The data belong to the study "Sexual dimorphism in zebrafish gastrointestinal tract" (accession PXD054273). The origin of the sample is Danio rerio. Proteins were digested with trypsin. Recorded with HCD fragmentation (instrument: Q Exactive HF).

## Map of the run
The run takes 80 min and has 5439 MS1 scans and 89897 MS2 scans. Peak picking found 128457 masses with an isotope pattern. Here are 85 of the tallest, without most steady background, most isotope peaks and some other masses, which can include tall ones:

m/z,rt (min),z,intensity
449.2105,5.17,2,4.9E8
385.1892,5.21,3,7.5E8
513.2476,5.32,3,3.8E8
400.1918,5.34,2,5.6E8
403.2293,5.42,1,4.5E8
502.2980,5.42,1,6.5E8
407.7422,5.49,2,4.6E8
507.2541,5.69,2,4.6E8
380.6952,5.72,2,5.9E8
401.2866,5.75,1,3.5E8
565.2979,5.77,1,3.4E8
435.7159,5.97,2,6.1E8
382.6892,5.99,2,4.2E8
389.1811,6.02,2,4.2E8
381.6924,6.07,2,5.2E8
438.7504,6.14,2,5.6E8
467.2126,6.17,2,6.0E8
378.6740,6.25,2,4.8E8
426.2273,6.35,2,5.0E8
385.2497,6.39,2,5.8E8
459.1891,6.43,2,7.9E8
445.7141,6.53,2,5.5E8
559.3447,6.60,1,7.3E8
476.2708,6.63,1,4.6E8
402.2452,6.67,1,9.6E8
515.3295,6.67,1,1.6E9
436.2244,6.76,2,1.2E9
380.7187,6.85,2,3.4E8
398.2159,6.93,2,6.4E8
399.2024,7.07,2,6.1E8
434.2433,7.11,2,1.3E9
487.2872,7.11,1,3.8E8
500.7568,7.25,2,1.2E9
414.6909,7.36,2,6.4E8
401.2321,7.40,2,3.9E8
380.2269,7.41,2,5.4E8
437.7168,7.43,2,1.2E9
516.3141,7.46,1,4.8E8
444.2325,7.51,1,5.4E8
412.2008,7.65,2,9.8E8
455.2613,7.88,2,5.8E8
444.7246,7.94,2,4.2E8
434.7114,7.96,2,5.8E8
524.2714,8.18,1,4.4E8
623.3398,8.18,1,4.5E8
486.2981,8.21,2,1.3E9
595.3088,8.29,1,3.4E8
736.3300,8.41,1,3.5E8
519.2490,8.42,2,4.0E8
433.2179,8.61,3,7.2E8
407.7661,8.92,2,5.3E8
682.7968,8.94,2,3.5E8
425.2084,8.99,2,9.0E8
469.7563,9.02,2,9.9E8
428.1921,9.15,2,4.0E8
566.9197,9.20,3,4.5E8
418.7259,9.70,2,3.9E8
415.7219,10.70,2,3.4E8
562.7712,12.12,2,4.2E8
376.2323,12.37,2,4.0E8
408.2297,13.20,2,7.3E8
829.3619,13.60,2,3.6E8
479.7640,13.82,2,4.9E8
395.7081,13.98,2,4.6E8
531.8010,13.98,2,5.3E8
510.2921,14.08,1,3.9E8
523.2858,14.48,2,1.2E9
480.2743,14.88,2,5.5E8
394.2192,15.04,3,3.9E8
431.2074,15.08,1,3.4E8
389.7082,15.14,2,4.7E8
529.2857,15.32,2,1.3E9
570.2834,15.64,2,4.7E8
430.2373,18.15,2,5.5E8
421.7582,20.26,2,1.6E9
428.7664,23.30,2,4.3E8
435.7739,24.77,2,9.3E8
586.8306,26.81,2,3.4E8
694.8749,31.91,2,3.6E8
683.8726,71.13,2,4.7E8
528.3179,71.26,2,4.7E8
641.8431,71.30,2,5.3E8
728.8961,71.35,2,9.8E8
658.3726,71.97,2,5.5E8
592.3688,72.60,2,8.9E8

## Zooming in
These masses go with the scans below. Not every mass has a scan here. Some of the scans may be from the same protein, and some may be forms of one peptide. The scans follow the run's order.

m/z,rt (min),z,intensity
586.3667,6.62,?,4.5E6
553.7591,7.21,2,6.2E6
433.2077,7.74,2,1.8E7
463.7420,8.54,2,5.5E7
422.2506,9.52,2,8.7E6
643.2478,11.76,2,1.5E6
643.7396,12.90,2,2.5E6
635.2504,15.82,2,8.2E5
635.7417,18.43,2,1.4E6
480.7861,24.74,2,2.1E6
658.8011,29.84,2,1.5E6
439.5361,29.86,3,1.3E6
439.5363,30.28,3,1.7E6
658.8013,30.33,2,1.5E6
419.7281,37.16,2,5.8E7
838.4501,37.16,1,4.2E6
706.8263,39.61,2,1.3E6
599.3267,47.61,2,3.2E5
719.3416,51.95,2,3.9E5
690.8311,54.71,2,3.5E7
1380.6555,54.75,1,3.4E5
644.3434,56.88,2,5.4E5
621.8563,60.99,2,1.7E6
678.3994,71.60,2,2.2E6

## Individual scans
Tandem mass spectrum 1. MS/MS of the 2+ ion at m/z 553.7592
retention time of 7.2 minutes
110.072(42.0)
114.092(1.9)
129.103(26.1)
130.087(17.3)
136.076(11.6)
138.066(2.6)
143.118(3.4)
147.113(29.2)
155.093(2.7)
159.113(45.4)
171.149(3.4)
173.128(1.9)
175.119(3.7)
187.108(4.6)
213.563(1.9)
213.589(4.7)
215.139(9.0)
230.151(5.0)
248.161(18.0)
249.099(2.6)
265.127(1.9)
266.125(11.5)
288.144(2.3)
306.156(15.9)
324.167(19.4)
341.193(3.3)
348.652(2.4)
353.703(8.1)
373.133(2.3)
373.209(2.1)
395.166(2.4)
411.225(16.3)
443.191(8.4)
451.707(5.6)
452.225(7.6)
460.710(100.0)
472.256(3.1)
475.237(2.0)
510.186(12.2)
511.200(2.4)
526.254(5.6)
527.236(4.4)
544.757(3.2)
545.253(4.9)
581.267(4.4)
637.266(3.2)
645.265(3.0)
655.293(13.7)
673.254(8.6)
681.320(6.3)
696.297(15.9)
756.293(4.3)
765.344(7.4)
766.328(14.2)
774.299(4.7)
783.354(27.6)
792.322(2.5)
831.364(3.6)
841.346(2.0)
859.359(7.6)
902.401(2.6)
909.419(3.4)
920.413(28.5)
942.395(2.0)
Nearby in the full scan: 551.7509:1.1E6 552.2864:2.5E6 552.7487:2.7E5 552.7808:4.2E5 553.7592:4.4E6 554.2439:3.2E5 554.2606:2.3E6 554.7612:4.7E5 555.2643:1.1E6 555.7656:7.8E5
Labelled peaks: 110.072 is immonium H | 129.103 is y1-18 | 130.087 is y1-17 | 136.076 is immonium Y | 147.113 is y1 | 159.113 is a2 | 187.108 is b2 | 230.151 is y2-18 | 248.161 is y2 | 266.125 is HQ internal | 306.156 is b3-18 | 324.167 is b3 | 348.652 is b6(2+) | 395.166 is HQE internal | 411.225 is y3 | 451.707 is y7-18(2+) | 452.225 is b4 | 460.710 is y7(2+) | 526.254 is y4 | 544.757 is precursor-18(2+) | 545.253 is precursor-17(2+) | 581.267 is b5 | 655.293 is y5 | 696.297 is b6 | 765.344 is y6-18 | 766.328 is y6-17 | 783.354 is y6 | 831.364 is a7 | 841.346 is b7-18 | 859.359 is b7 | 902.401 is y7-18 | 920.413 is y7 | 942.395 is b8-18
Rank 1: SVHQEDYTK, 0.99
From: Tetraspanin (cd82a, F1Q6P4)

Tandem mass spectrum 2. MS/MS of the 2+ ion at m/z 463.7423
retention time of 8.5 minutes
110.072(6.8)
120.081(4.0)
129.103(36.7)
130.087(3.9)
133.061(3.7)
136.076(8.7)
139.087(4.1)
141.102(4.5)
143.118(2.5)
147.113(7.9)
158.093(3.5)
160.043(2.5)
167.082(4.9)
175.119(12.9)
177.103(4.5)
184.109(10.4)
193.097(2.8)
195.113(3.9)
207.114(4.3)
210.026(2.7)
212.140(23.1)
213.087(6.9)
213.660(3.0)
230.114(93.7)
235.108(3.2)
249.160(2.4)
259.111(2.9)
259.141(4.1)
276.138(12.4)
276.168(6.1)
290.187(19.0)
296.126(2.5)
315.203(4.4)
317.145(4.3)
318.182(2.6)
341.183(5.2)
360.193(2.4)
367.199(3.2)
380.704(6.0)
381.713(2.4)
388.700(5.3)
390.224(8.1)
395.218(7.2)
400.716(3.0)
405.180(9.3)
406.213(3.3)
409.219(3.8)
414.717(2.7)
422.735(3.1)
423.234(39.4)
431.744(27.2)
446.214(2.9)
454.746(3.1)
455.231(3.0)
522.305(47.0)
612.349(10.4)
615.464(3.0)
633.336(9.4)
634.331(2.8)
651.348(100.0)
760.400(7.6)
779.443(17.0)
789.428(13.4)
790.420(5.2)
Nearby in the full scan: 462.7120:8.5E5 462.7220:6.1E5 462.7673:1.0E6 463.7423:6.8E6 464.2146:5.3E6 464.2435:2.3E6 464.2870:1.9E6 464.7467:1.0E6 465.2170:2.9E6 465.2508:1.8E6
Labelled peaks: 120.081 is immonium F | 158.093 is y1-17 | 175.119 is y1 | 212.140 is b2-64 | 259.111 is b2-17 | 259.141 is y2-17 | 276.138 is b2 | 276.168 is y2 | 341.183 is b3-64 | 381.713 is y6-17(2+) | 390.224 is y6(2+) | 405.180 is b3 | 406.213 is y3-17 | 423.234 is y3 | 431.744 is precursor-64(2+) | 455.231 is precursor-17(2+) | 522.305 is y4 | 633.336 is y5-18 | 651.348 is y5 | 779.443 is y6
Rank 1: M(ox)KEVFTR, 0.99
From: Creatine kinase, brain a isoform X2 (ckba, A0AC58H1L3)

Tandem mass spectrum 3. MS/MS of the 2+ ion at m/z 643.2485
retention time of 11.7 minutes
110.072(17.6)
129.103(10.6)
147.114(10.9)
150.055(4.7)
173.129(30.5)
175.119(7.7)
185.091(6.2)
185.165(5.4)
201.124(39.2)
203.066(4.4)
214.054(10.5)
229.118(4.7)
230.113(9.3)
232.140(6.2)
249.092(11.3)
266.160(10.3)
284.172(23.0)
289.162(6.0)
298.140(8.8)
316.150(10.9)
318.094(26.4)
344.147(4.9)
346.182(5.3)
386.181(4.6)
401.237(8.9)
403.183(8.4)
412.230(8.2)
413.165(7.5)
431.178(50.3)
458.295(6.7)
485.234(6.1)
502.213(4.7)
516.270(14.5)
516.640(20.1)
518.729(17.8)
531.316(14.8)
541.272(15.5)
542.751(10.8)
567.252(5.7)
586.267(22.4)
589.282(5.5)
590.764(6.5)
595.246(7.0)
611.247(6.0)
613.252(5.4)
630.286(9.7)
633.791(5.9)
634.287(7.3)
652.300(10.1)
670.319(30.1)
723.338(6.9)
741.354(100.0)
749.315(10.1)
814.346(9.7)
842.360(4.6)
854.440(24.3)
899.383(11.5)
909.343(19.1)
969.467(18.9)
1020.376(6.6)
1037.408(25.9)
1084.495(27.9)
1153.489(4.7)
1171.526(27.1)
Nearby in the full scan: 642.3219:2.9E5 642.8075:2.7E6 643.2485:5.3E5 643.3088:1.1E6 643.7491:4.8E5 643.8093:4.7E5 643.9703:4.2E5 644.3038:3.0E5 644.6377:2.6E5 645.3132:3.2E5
Labelled peaks: 175.119 is y1 | 185.091 is b2-64 | 232.140 is y2 | 249.092 is b2 | 346.182 is y3 | 589.282 is y5 | 611.247 is precursor-64(2+) | 749.315 is y6 | 909.343 is y7 | 1020.376 is y8-17 | 1037.408 is y8
Rank 1: TM(ox)QC(cam)C(cam)GWNGR, 0.90
From: Tetraspanin (cd82a, F1Q6P4)

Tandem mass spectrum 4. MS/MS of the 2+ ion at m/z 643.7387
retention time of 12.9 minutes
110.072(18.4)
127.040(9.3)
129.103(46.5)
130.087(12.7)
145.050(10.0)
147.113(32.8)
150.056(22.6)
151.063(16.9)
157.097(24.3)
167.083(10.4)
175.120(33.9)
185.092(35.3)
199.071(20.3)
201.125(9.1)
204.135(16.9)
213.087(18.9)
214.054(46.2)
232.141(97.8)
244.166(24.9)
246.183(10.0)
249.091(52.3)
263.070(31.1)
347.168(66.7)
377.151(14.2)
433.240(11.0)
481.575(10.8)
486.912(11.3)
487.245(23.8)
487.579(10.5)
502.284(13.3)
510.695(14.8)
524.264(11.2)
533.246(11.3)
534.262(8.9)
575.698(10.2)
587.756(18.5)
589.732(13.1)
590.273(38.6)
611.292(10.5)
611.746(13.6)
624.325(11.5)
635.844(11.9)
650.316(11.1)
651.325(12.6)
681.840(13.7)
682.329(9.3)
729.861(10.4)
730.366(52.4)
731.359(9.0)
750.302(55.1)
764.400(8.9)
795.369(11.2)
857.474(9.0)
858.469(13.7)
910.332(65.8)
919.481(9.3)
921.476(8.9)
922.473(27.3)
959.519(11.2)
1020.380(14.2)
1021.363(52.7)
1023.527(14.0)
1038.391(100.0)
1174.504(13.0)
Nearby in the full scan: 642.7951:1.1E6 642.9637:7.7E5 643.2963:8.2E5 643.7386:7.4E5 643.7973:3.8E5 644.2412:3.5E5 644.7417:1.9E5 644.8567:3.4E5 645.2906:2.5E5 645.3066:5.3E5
Against scan 3, the neutral mass is about 0.98 Da heavier. Recurring here: that scan's b2, y1 and y2. Shifted by that mass: scan 3's y3 to 347.168, y5 to 590.273, y6 to 750.302, y7 to 910.332, y8 to 1038.391.
Labelled peaks: 175.120 is y1 | 185.092 is b2-64 | 232.141 is y2 | 249.091 is b2 | 347.168 is y3 | 377.151 is b3 | 533.246 is y4 | 590.273 is y5 | 611.746 is precursor-64(2+) | 750.302 is y6 | 910.332 is y7 | 1021.363 is y8-17 | 1038.391 is y8
Rank 1: TM(ox)QC(cam)C(cam)GWN(deam)GR, 0.99
From: Tetraspanin (cd82a, F1Q6P4)

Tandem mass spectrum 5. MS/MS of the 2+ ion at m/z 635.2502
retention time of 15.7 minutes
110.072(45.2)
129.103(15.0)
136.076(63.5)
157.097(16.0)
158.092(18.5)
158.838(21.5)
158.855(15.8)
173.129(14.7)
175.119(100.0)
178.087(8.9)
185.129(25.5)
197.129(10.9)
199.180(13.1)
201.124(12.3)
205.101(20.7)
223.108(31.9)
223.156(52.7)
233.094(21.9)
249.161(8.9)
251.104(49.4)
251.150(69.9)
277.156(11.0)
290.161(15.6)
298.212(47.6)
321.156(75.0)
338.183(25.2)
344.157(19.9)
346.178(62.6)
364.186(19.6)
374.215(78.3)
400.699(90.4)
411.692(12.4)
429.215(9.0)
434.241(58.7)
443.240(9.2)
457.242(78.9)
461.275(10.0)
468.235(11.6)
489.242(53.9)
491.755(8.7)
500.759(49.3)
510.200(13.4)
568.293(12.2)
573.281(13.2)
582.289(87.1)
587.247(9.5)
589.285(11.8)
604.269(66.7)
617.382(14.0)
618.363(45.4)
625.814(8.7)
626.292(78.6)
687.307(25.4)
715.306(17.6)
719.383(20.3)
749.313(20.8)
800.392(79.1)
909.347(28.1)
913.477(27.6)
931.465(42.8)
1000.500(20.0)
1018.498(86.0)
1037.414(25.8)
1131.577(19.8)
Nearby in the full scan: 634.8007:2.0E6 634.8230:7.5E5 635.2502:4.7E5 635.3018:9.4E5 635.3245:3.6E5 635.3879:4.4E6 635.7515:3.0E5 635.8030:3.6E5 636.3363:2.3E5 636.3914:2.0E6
Against scan 3, the neutral mass is about 16.00 Da lighter. The peaks in common include scan 3's y1, y3, y5, y6, y7 and y8. Moved by the same mass: scan 3's b2 to 233.094.
Labelled peaks: 158.092 is y1-17 | 175.119 is y1 | 205.101 is a2 | 233.094 is b2 | 346.178 is y3 | 589.285 is y5 | 749.313 is y6 | 909.347 is y7 | 1037.414 is y8
Rank 1: TMQC(cam)C(cam)GWNGR, 0.90
From: Tetraspanin (cd82a, F1Q6P4)

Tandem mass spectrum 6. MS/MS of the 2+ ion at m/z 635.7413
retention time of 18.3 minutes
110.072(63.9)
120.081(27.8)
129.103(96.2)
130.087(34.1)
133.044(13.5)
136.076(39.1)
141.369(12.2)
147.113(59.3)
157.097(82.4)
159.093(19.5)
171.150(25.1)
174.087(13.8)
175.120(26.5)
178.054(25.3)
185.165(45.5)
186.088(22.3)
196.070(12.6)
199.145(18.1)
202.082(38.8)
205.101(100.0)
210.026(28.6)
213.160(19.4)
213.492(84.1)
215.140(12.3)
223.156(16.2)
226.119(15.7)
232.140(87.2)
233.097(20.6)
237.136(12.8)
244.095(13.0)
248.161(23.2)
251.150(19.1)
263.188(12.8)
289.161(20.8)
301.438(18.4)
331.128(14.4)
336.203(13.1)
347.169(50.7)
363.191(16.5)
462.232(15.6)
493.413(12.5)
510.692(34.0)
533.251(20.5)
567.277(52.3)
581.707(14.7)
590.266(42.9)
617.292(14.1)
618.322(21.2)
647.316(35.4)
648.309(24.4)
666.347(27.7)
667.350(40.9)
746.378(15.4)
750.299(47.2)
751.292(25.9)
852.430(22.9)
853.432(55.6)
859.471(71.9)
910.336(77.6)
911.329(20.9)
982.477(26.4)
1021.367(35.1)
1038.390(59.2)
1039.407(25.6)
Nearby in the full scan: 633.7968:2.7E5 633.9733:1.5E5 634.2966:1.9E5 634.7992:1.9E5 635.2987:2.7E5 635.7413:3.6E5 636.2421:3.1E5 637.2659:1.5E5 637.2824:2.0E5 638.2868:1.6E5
Compared with scan 5, the neutral mass is about 0.98 Da heavier. Shared peaks include that scan's b2 and y1. Moved by the same mass: scan 5's y3 to 347.169, y5 to 590.266, y6 to 750.299, y7 to 910.336, y8 to 1038.390.
Labelled peaks: 133.044 is immonium C(cam) | 159.093 is immonium W | 175.120 is y1 | 205.101 is a2 | 232.140 is y2 | 233.097 is b2 | 347.169 is y3 | 533.251 is y4 | 590.266 is y5 | 750.299 is y6 | 910.336 is y7 | 1021.367 is y8-17 | 1038.390 is y8
Rank 1: TMQC(cam)C(cam)GWN(deam)GR, 0.99
From: Tetraspanin (cd82a, F1Q6P4)

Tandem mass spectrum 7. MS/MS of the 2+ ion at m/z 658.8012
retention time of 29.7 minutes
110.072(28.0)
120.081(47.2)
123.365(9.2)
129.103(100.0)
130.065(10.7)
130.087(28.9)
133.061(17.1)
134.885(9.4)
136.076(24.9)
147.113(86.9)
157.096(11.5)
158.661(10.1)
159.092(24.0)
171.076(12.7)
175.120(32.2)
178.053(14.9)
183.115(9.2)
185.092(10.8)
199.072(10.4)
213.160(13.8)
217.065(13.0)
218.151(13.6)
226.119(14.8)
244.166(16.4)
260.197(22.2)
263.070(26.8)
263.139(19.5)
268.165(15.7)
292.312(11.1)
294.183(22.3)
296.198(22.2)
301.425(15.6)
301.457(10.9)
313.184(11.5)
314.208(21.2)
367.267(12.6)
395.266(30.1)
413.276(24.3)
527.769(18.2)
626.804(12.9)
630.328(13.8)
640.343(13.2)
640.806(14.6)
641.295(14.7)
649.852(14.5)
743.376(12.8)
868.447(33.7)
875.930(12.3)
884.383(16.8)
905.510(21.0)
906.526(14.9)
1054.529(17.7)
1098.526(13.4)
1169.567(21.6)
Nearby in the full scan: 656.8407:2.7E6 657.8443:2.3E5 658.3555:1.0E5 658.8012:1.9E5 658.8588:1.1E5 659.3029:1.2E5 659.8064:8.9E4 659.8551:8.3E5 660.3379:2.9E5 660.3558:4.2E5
Labelled peaks: 110.072 is immonium H | 129.103 is y1-18 | 130.087 is y1-17 | 147.113 is y1 | 159.092 is immonium W | 199.072 is b2-64 | 260.197 is y2 | 263.070 is b2 | 527.769 is y8(2+) | 626.804 is precursor-64(2+) | 868.447 is y7 | 1054.529 is y8 | 1169.567 is y9
Rank 1: M(ox)DWDENHIIK, 0.99
From: Tetraspanin (cd82a, F1Q6P4)

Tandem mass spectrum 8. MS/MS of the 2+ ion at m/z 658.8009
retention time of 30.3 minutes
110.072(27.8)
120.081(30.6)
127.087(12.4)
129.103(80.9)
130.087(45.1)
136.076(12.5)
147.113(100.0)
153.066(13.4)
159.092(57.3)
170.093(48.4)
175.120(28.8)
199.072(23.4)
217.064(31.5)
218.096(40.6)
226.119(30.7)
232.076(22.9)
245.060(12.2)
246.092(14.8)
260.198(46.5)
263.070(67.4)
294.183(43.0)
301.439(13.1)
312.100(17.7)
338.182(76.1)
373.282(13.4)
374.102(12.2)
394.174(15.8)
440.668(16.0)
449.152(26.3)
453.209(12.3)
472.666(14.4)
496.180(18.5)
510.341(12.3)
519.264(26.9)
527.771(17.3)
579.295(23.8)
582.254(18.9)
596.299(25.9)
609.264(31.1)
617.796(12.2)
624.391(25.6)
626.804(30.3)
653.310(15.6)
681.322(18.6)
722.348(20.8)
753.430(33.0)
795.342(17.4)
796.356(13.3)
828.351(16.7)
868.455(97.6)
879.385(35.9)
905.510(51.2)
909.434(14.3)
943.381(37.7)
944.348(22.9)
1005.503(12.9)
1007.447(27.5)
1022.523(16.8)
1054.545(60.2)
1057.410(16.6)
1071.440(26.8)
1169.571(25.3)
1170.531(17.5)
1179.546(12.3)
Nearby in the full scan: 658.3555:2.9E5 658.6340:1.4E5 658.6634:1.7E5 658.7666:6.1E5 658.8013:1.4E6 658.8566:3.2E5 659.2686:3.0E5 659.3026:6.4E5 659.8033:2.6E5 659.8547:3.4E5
The same precursor as scan 7. Recurring here: scan 7's b2, y1, y2, y7, y8, y8(2+) and y9.
Labelled peaks: 110.072 is immonium H | 129.103 is y1-18 | 130.087 is y1-17 | 147.113 is y1 | 159.092 is immonium W | 199.072 is b2-64 | 245.060 is b2-18 | 260.198 is y2 | 263.070 is b2 | 373.282 is y3 | 449.152 is b3 | 472.666 is b7(2+) | 496.180 is DENH internal | 510.341 is y4 | 519.264 is y8-17(2+) | 527.771 is y8(2+) | 624.391 is y5 | 626.804 is precursor-64(2+) | 753.430 is y6 | 868.455 is y7 | 1054.545 is y8 | 1057.410 is b8 | 1169.571 is y9
Rank 1: M(ox)DWDENHIIK, 0.99
From: Tetraspanin (cd82a, F1Q6P4)

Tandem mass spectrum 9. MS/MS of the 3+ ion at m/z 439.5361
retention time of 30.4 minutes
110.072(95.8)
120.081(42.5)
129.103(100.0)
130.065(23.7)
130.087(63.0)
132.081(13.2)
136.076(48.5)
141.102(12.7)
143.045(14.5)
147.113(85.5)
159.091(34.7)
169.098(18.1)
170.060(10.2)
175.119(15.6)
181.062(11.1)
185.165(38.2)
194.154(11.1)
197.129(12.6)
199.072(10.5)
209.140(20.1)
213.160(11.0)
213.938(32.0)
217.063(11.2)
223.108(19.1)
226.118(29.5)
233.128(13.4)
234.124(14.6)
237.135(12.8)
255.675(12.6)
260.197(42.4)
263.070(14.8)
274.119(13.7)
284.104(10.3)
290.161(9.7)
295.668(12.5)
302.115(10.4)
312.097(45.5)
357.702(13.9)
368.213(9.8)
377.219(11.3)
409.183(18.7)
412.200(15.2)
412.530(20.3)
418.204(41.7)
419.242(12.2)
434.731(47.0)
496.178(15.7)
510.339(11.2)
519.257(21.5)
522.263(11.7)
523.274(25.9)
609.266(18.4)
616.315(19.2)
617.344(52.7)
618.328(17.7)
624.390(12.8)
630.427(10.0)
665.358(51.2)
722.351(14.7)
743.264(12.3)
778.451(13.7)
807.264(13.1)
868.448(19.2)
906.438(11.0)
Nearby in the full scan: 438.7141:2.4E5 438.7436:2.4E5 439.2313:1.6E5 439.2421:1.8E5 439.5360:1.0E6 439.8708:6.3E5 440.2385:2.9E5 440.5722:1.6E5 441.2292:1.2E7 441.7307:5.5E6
The same neutral mass as scan 8, in a different charge state and at about the same time. Recurring here: that scan's b2, y1, y2, y4, y5 and y7.
Labelled peaks: 110.072 is immonium H | 129.103 is y1-18 | 130.087 is y1-17 | 147.113 is y1 | 159.091 is immonium W | 199.072 is b2-64 | 255.675 is y4(2+) | 260.197 is y2 | 263.070 is b2 | 368.213 is y6-18(2+) | 377.219 is y6(2+) | 418.204 is precursor-64(3+) | 434.731 is y7(2+) | 496.178 is DENH internal | 510.339 is y4 | 519.257 is y8-17(2+) | 624.390 is y5 | 743.264 is b6-64 | 807.264 is b6 | 868.448 is y7
Rank 1: M(ox)DWDENHIIK, 0.99
From: Tetraspanin (cd82a, F1Q6P4)

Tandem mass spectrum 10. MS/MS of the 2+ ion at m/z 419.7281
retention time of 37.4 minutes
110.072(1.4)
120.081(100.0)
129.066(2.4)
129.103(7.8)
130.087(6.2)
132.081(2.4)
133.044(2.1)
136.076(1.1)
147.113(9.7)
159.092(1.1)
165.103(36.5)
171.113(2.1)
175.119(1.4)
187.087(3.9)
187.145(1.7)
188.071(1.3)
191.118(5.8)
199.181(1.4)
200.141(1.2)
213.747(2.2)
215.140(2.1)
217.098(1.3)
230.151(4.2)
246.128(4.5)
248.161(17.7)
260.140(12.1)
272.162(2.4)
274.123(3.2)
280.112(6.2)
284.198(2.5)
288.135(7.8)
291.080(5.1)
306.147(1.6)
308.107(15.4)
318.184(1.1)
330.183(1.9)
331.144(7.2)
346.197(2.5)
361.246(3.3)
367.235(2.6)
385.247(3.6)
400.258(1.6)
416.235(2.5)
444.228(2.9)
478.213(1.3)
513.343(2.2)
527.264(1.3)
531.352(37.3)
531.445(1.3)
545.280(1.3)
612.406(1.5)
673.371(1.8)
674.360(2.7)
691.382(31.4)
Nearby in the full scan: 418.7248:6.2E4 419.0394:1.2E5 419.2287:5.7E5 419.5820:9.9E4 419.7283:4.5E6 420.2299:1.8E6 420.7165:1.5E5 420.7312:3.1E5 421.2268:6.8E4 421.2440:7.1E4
Labelled peaks: 120.081 is immonium F | 129.103 is y1-18 | 130.087 is y1-17 | 133.044 is immonium C(cam) | 147.113 is y1 | 171.113 is IG internal | 187.145 is LT-28 internal | 215.140 is LT internal | 230.151 is y2-18 | 246.128 is C(cam)I-28 internal | 248.161 is y2 | 272.162 is GLT internal | 274.123 is C(cam)I internal | 280.112 is a2 | 284.198 is IGL internal | 308.107 is b2 | 331.144 is C(cam)IG internal | 346.197 is y6(2+) | 361.246 is y3 | 385.247 is IGLT internal | 400.258 is y4-18 | 444.228 is C(cam)IGL internal | 478.213 is b4 | 513.343 is y5-18 | 531.352 is y5 | 673.371 is y6-18 | 674.360 is y6-17 | 691.382 is y6
Rank 1: FC(cam)IGLTK, 0.98
From: Creatine kinase, brain a isoform X2 (ckba, A0AC58H1L3)

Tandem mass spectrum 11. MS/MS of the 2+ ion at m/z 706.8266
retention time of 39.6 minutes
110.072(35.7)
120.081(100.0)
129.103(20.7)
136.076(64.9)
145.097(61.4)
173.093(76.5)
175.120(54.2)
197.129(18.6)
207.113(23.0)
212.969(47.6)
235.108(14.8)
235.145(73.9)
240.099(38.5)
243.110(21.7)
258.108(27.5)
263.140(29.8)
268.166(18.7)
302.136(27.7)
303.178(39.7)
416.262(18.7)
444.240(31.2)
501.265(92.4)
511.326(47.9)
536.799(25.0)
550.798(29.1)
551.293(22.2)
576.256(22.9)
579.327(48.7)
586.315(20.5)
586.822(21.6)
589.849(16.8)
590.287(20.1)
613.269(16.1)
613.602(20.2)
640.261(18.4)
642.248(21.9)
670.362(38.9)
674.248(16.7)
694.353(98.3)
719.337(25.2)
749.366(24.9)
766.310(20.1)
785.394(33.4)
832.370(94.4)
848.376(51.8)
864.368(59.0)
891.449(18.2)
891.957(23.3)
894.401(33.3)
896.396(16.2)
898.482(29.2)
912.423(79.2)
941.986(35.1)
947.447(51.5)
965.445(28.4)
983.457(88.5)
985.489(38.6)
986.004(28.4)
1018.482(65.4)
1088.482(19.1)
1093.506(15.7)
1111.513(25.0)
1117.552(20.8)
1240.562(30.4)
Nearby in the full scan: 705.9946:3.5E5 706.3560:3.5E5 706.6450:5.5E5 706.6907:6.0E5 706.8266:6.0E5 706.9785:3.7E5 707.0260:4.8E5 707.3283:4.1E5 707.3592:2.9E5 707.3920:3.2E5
Labelled peaks: 136.076 is immonium Y | 145.097 is a2 | 173.093 is b2 | 175.120 is y1 | 302.136 is b3 | 303.178 is y2 | 416.262 is y3 | 579.327 is y4 | 694.353 is y5 | 912.423 is y6 | 965.445 is y7-18 | 983.457 is y7 | 1093.506 is y8-18 | 1111.513 is y8 | 1240.562 is y9
Rank 1: TAEQAW(diox)DYLQR, 0.90
From: Tetraspanin (cd82a, F1Q6P4)

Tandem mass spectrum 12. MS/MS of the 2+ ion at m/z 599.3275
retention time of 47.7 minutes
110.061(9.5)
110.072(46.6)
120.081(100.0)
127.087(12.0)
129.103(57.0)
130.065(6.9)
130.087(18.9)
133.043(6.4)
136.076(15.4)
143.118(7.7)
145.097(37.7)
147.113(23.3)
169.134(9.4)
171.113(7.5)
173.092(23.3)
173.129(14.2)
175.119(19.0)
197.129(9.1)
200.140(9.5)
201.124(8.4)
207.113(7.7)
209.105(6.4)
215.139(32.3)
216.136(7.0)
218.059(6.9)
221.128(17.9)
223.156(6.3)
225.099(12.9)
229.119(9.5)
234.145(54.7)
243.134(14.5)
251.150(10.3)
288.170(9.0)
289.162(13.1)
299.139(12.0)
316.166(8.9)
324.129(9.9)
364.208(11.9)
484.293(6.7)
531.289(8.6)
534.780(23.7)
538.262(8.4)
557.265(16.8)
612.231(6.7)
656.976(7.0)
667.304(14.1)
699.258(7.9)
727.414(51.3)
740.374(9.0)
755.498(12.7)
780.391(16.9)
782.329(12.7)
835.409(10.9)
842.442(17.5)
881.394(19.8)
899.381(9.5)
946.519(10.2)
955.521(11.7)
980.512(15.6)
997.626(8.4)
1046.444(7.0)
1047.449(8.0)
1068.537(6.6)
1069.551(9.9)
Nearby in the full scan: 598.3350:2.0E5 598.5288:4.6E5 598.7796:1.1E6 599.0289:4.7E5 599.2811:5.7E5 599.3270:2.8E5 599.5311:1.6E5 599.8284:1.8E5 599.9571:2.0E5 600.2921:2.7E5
Labelled peaks: 175.119 is y1 | 215.139 is a2 | 243.134 is b2 | 364.208 is y6(2+) | 531.289 is y4 | 727.414 is y6 | 842.442 is y7 | 955.521 is y8
Rank 1: ELLDPVIQDR, 0.99
From: Creatine kinase, brain a isoform X2 (ckba, A0AC58H1L3)
Further peaks fit a co-eluting peptide: GC(cam)SLLEAYER, charge 2, m/z 599.28; its peaks: 218.059 is b2 | 538.262 is y4 | 667.304 is y5 | 780.391 is y6 | 980.512 is y8

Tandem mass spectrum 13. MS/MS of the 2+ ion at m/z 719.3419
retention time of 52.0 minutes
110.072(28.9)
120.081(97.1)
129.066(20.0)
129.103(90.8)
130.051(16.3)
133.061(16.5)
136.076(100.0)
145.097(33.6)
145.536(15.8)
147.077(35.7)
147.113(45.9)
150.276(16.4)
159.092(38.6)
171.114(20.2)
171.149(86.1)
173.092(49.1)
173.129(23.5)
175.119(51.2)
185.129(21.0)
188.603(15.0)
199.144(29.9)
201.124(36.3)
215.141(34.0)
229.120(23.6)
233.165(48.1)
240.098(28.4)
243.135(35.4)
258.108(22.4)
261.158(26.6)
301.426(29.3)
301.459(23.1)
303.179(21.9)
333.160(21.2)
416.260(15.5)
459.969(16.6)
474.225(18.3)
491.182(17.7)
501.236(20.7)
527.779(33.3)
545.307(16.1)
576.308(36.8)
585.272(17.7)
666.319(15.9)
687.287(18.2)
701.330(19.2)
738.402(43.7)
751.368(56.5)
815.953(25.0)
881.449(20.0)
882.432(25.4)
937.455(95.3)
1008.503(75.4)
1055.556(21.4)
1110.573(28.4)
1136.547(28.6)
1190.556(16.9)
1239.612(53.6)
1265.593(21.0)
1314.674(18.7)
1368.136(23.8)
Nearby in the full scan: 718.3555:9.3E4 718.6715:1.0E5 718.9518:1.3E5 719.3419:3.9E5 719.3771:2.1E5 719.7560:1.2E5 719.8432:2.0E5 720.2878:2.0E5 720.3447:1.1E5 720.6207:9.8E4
Against scan 11, the neutral mass is about 25.03 Da heavier. The peaks in common include scan 11's b2, y1, y2 and y3. Moved by the same mass: that scan's y6 to 937.455, y7 to 1008.503, y8 to 1136.547, y9 to 1265.593.
Labelled peaks: 136.076 is immonium Y | 145.097 is a2 | 159.092 is immonium W | 173.092 is b2 | 175.119 is y1 | 303.179 is y2 | 416.260 is y3 | 501.236 is b5 | 751.368 is y5 | 937.455 is y6 | 1008.503 is y7 | 1136.547 is y8 | 1265.593 is y9
Rank 1: TAEQAWD(cam)YLQR, 0.75; or other, 0.25
From: Tetraspanin (cd82a, F1Q6P4), if the peptide is right

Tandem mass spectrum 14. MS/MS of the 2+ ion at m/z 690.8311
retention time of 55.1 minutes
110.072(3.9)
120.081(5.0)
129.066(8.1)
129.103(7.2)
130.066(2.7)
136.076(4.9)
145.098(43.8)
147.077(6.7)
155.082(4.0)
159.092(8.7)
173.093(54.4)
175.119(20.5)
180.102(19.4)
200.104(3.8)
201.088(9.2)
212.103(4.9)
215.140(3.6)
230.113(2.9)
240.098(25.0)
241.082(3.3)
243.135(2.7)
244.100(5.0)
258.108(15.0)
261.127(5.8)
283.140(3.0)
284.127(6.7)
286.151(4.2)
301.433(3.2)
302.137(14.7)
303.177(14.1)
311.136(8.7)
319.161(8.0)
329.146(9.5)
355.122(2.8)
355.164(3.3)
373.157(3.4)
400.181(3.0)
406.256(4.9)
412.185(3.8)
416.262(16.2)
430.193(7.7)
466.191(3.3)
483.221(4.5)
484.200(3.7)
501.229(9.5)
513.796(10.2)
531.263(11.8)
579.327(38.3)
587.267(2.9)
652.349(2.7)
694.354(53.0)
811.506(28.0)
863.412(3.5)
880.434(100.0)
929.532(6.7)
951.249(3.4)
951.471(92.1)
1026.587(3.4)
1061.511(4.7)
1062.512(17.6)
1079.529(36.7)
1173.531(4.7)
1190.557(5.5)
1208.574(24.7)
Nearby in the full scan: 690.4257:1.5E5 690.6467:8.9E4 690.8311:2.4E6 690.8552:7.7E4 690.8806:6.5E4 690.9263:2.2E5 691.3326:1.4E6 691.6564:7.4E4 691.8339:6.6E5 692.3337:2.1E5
Relative to scan 11, this peptide measures about 31.99 Da lighter. Shared peaks include scan 11's b2, b3, y1, y2, y3, y4 and y5. Moved by the same mass: scan 11's y6 to 880.434, y7 to 951.471, y8 to 1079.529, y9 to 1208.574.
Labelled peaks: 136.076 is immonium Y | 145.098 is a2 | 155.082 is b2-18 | 159.092 is immonium W | 173.093 is b2 | 175.119 is y1 | 200.104 is QA internal | 201.088 is AE internal | 230.113 is EQ-28 internal | 240.098 is EQ-18 internal | 258.108 is EQ internal | 284.127 is b3-18 | 286.151 is y2-17 | 302.137 is b3 | 303.177 is y2 | 311.136 is AEQ-18 internal | 329.146 is AEQ internal | 400.181 is AEQA internal | 412.185 is b4-18 | 416.262 is y3 | 430.193 is b4 | 483.221 is b5-18 | 484.200 is b5-17 | 501.229 is b5 | 531.263 is y8-18(2+) | 579.327 is y4 | 694.354 is y5 | 863.412 is y6-17 | 880.434 is y6 | 951.471 is y7 | 1061.511 is y8-18 | 1062.512 is y8-17 | 1079.529 is y8 | 1190.557 is y9-18 | 1208.574 is y9
Rank 1: TAEQAWDYLQR, 0.99
From: Tetraspanin (cd82a, F1Q6P4)

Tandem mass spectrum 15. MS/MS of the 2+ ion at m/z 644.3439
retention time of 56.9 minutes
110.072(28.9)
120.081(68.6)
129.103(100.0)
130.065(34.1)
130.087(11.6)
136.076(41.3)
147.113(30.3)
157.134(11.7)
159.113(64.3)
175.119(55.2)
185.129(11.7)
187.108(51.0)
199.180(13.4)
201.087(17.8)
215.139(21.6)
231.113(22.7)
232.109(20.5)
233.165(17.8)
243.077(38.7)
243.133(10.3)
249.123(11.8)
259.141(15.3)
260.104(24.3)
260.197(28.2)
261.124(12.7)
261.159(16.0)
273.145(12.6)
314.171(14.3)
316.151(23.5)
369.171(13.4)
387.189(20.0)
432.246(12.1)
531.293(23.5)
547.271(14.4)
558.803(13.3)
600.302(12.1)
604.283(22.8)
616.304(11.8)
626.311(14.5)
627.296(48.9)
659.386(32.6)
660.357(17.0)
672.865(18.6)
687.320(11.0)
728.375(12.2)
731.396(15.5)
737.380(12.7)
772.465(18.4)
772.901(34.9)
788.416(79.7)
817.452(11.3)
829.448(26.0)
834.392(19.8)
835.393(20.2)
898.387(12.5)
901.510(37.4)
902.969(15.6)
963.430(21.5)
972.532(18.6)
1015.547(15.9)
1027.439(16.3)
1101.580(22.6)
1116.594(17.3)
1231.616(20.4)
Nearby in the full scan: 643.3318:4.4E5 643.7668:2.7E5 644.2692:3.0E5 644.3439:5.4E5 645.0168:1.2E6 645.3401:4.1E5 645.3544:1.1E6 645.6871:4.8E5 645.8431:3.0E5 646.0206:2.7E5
Labelled peaks: 129.103 is y1-18 | 130.087 is y1-17 | 147.113 is y1 | 159.113 is a2 | 187.108 is b2 | 260.197 is y2 | 314.171 is EAL internal | 316.151 is b3 | 387.189 is b4 | 432.246 is y4 | 547.271 is y5 | 660.357 is y6 | 731.396 is y7 | 788.416 is y8 | 972.532 is y10 | 1101.580 is y11
Rank 1: SVEALGALDGDLK, 0.99
From: a variant or close relative of Creatine kinase, brain a isoform X2 (ckba, A0AC58H1L3)

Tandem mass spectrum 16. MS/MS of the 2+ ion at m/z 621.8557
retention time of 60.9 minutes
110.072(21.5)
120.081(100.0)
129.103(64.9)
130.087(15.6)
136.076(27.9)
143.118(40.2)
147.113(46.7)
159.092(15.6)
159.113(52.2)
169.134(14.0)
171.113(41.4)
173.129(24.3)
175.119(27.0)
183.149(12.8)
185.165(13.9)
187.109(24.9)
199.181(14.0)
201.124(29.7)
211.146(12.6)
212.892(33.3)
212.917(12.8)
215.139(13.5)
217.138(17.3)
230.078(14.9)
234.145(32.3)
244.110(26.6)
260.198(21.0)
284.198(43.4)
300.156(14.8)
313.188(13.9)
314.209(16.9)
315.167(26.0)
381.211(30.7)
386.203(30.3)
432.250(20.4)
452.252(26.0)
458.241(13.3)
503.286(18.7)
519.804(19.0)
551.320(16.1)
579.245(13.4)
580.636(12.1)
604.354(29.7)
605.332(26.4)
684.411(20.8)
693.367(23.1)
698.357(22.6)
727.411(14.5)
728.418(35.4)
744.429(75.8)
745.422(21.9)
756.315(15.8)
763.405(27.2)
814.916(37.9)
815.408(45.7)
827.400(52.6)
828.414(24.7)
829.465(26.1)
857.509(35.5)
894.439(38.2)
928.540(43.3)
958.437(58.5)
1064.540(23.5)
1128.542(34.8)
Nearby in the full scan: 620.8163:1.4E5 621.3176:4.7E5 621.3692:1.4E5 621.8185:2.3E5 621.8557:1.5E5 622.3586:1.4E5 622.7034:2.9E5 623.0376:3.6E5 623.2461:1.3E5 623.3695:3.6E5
Labelled peaks: 129.103 is y1-18 | 130.087 is y1-17 | 147.113 is y1 | 159.113 is a2 | 187.109 is b2 | 260.198 is y2 | 313.188 is QAL internal | 315.167 is b3 | 386.203 is b4 | 432.250 is y4 | 503.286 is y5 | 519.804 is y11-18(2+) | 727.411 is y8-17 | 744.429 is y8 | 857.509 is y9 | 928.540 is y10
Rank 1: SVQALGALAGDLK, 0.99
From: Creatine kinase, brain a isoform X2 (ckba, A0AC58H1L3)

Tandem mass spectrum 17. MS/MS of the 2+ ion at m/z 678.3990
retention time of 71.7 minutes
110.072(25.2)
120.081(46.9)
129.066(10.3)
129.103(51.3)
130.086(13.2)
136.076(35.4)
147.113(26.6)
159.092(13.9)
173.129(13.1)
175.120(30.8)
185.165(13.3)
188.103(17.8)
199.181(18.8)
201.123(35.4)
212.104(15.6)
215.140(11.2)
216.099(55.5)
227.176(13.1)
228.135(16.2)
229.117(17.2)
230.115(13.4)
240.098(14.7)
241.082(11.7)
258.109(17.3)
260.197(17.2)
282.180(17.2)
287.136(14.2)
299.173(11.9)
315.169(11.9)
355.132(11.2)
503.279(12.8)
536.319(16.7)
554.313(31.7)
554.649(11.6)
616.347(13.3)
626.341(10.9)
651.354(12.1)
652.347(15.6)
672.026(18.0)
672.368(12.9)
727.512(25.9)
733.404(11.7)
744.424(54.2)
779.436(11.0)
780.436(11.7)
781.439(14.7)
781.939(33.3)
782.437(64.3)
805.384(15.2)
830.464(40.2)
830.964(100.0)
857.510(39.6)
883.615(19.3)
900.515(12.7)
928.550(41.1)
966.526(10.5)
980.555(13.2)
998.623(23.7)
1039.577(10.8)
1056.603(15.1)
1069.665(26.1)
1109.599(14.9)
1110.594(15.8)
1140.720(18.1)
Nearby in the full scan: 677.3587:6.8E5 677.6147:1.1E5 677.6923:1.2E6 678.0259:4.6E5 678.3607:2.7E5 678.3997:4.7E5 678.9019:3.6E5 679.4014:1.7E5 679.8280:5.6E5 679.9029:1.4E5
Compared with scan 16, this peptide measures about 113.09 Da heavier. The peaks in common include that scan's y1, y2, y5, y8, y9 and y10.
Labelled peaks: 129.103 is y1-18 | 130.086 is y1-17 | 147.113 is y1 | 173.129 is a2 | 201.123 is b2 | 260.197 is y2 | 282.180 is b3-18 | 299.173 is VQA internal | 315.169 is SVQ internal | 503.279 is y5 | 744.424 is y8 | 857.510 is y9 | 928.550 is y10 | 1039.577 is y11-17 | 1056.603 is y11
Rank 1: LSVQALGALAGDLK, 0.99
From: Creatine kinase, brain a isoform X2 (ckba, A0AC58H1L3)

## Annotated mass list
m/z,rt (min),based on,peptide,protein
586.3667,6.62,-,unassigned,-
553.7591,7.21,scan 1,SVHQEDYTK,cd82a
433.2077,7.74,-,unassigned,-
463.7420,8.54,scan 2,M(ox)KEVFTR,ckba
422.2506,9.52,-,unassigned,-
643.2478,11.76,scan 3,TM(ox)QC(cam)C(cam)GWNGR,cd82a
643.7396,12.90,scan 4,TM(ox)QC(cam)C(cam)GWN(deam)GR,cd82a
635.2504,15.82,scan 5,TMQC(cam)C(cam)GWNGR,cd82a
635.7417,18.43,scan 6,TMQC(cam)C(cam)GWN(deam)GR,cd82a
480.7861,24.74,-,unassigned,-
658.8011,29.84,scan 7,M(ox)DWDENHIIK,cd82a
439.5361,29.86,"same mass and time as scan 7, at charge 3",M(ox)DWDENHIIK,cd82a
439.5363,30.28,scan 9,M(ox)DWDENHIIK,cd82a
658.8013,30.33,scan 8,M(ox)DWDENHIIK,cd82a
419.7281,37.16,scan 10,FC(cam)IGLTK,ckba
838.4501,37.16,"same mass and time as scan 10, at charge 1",FC(cam)IGLTK,ckba
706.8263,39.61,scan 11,TAEQAW(diox)DYLQR,cd82a
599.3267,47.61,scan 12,ELLDPVIQDR,ckba
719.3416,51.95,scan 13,TAEQAWD(cam)YLQR (uncertain),"cd82a, if the peptide is right"
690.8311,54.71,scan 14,TAEQAWDYLQR,cd82a
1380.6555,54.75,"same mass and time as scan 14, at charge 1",TAEQAWDYLQR,cd82a
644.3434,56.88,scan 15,SVEALGALDGDLK,a variant or close relative of ckba
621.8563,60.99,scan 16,SVQALGALAGDLK,ckba
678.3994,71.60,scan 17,LSVQALGALAGDLK,ckba

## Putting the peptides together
- Scans 1, 3, 4, 5, 6, 7, 8, 9, 11 and 14: 4 peptides of Tetraspanin (cd82a, F1Q6P4). These scans cover residues 134-164 and 244-252 of its 256 residues. Scan 13 may belong here too.
- Scans 2, 10, 12, 15, 16 and 17: 6 peptides of Creatine kinase, brain a isoform X2 (ckba, A0AC58H1L3) or of its close relatives.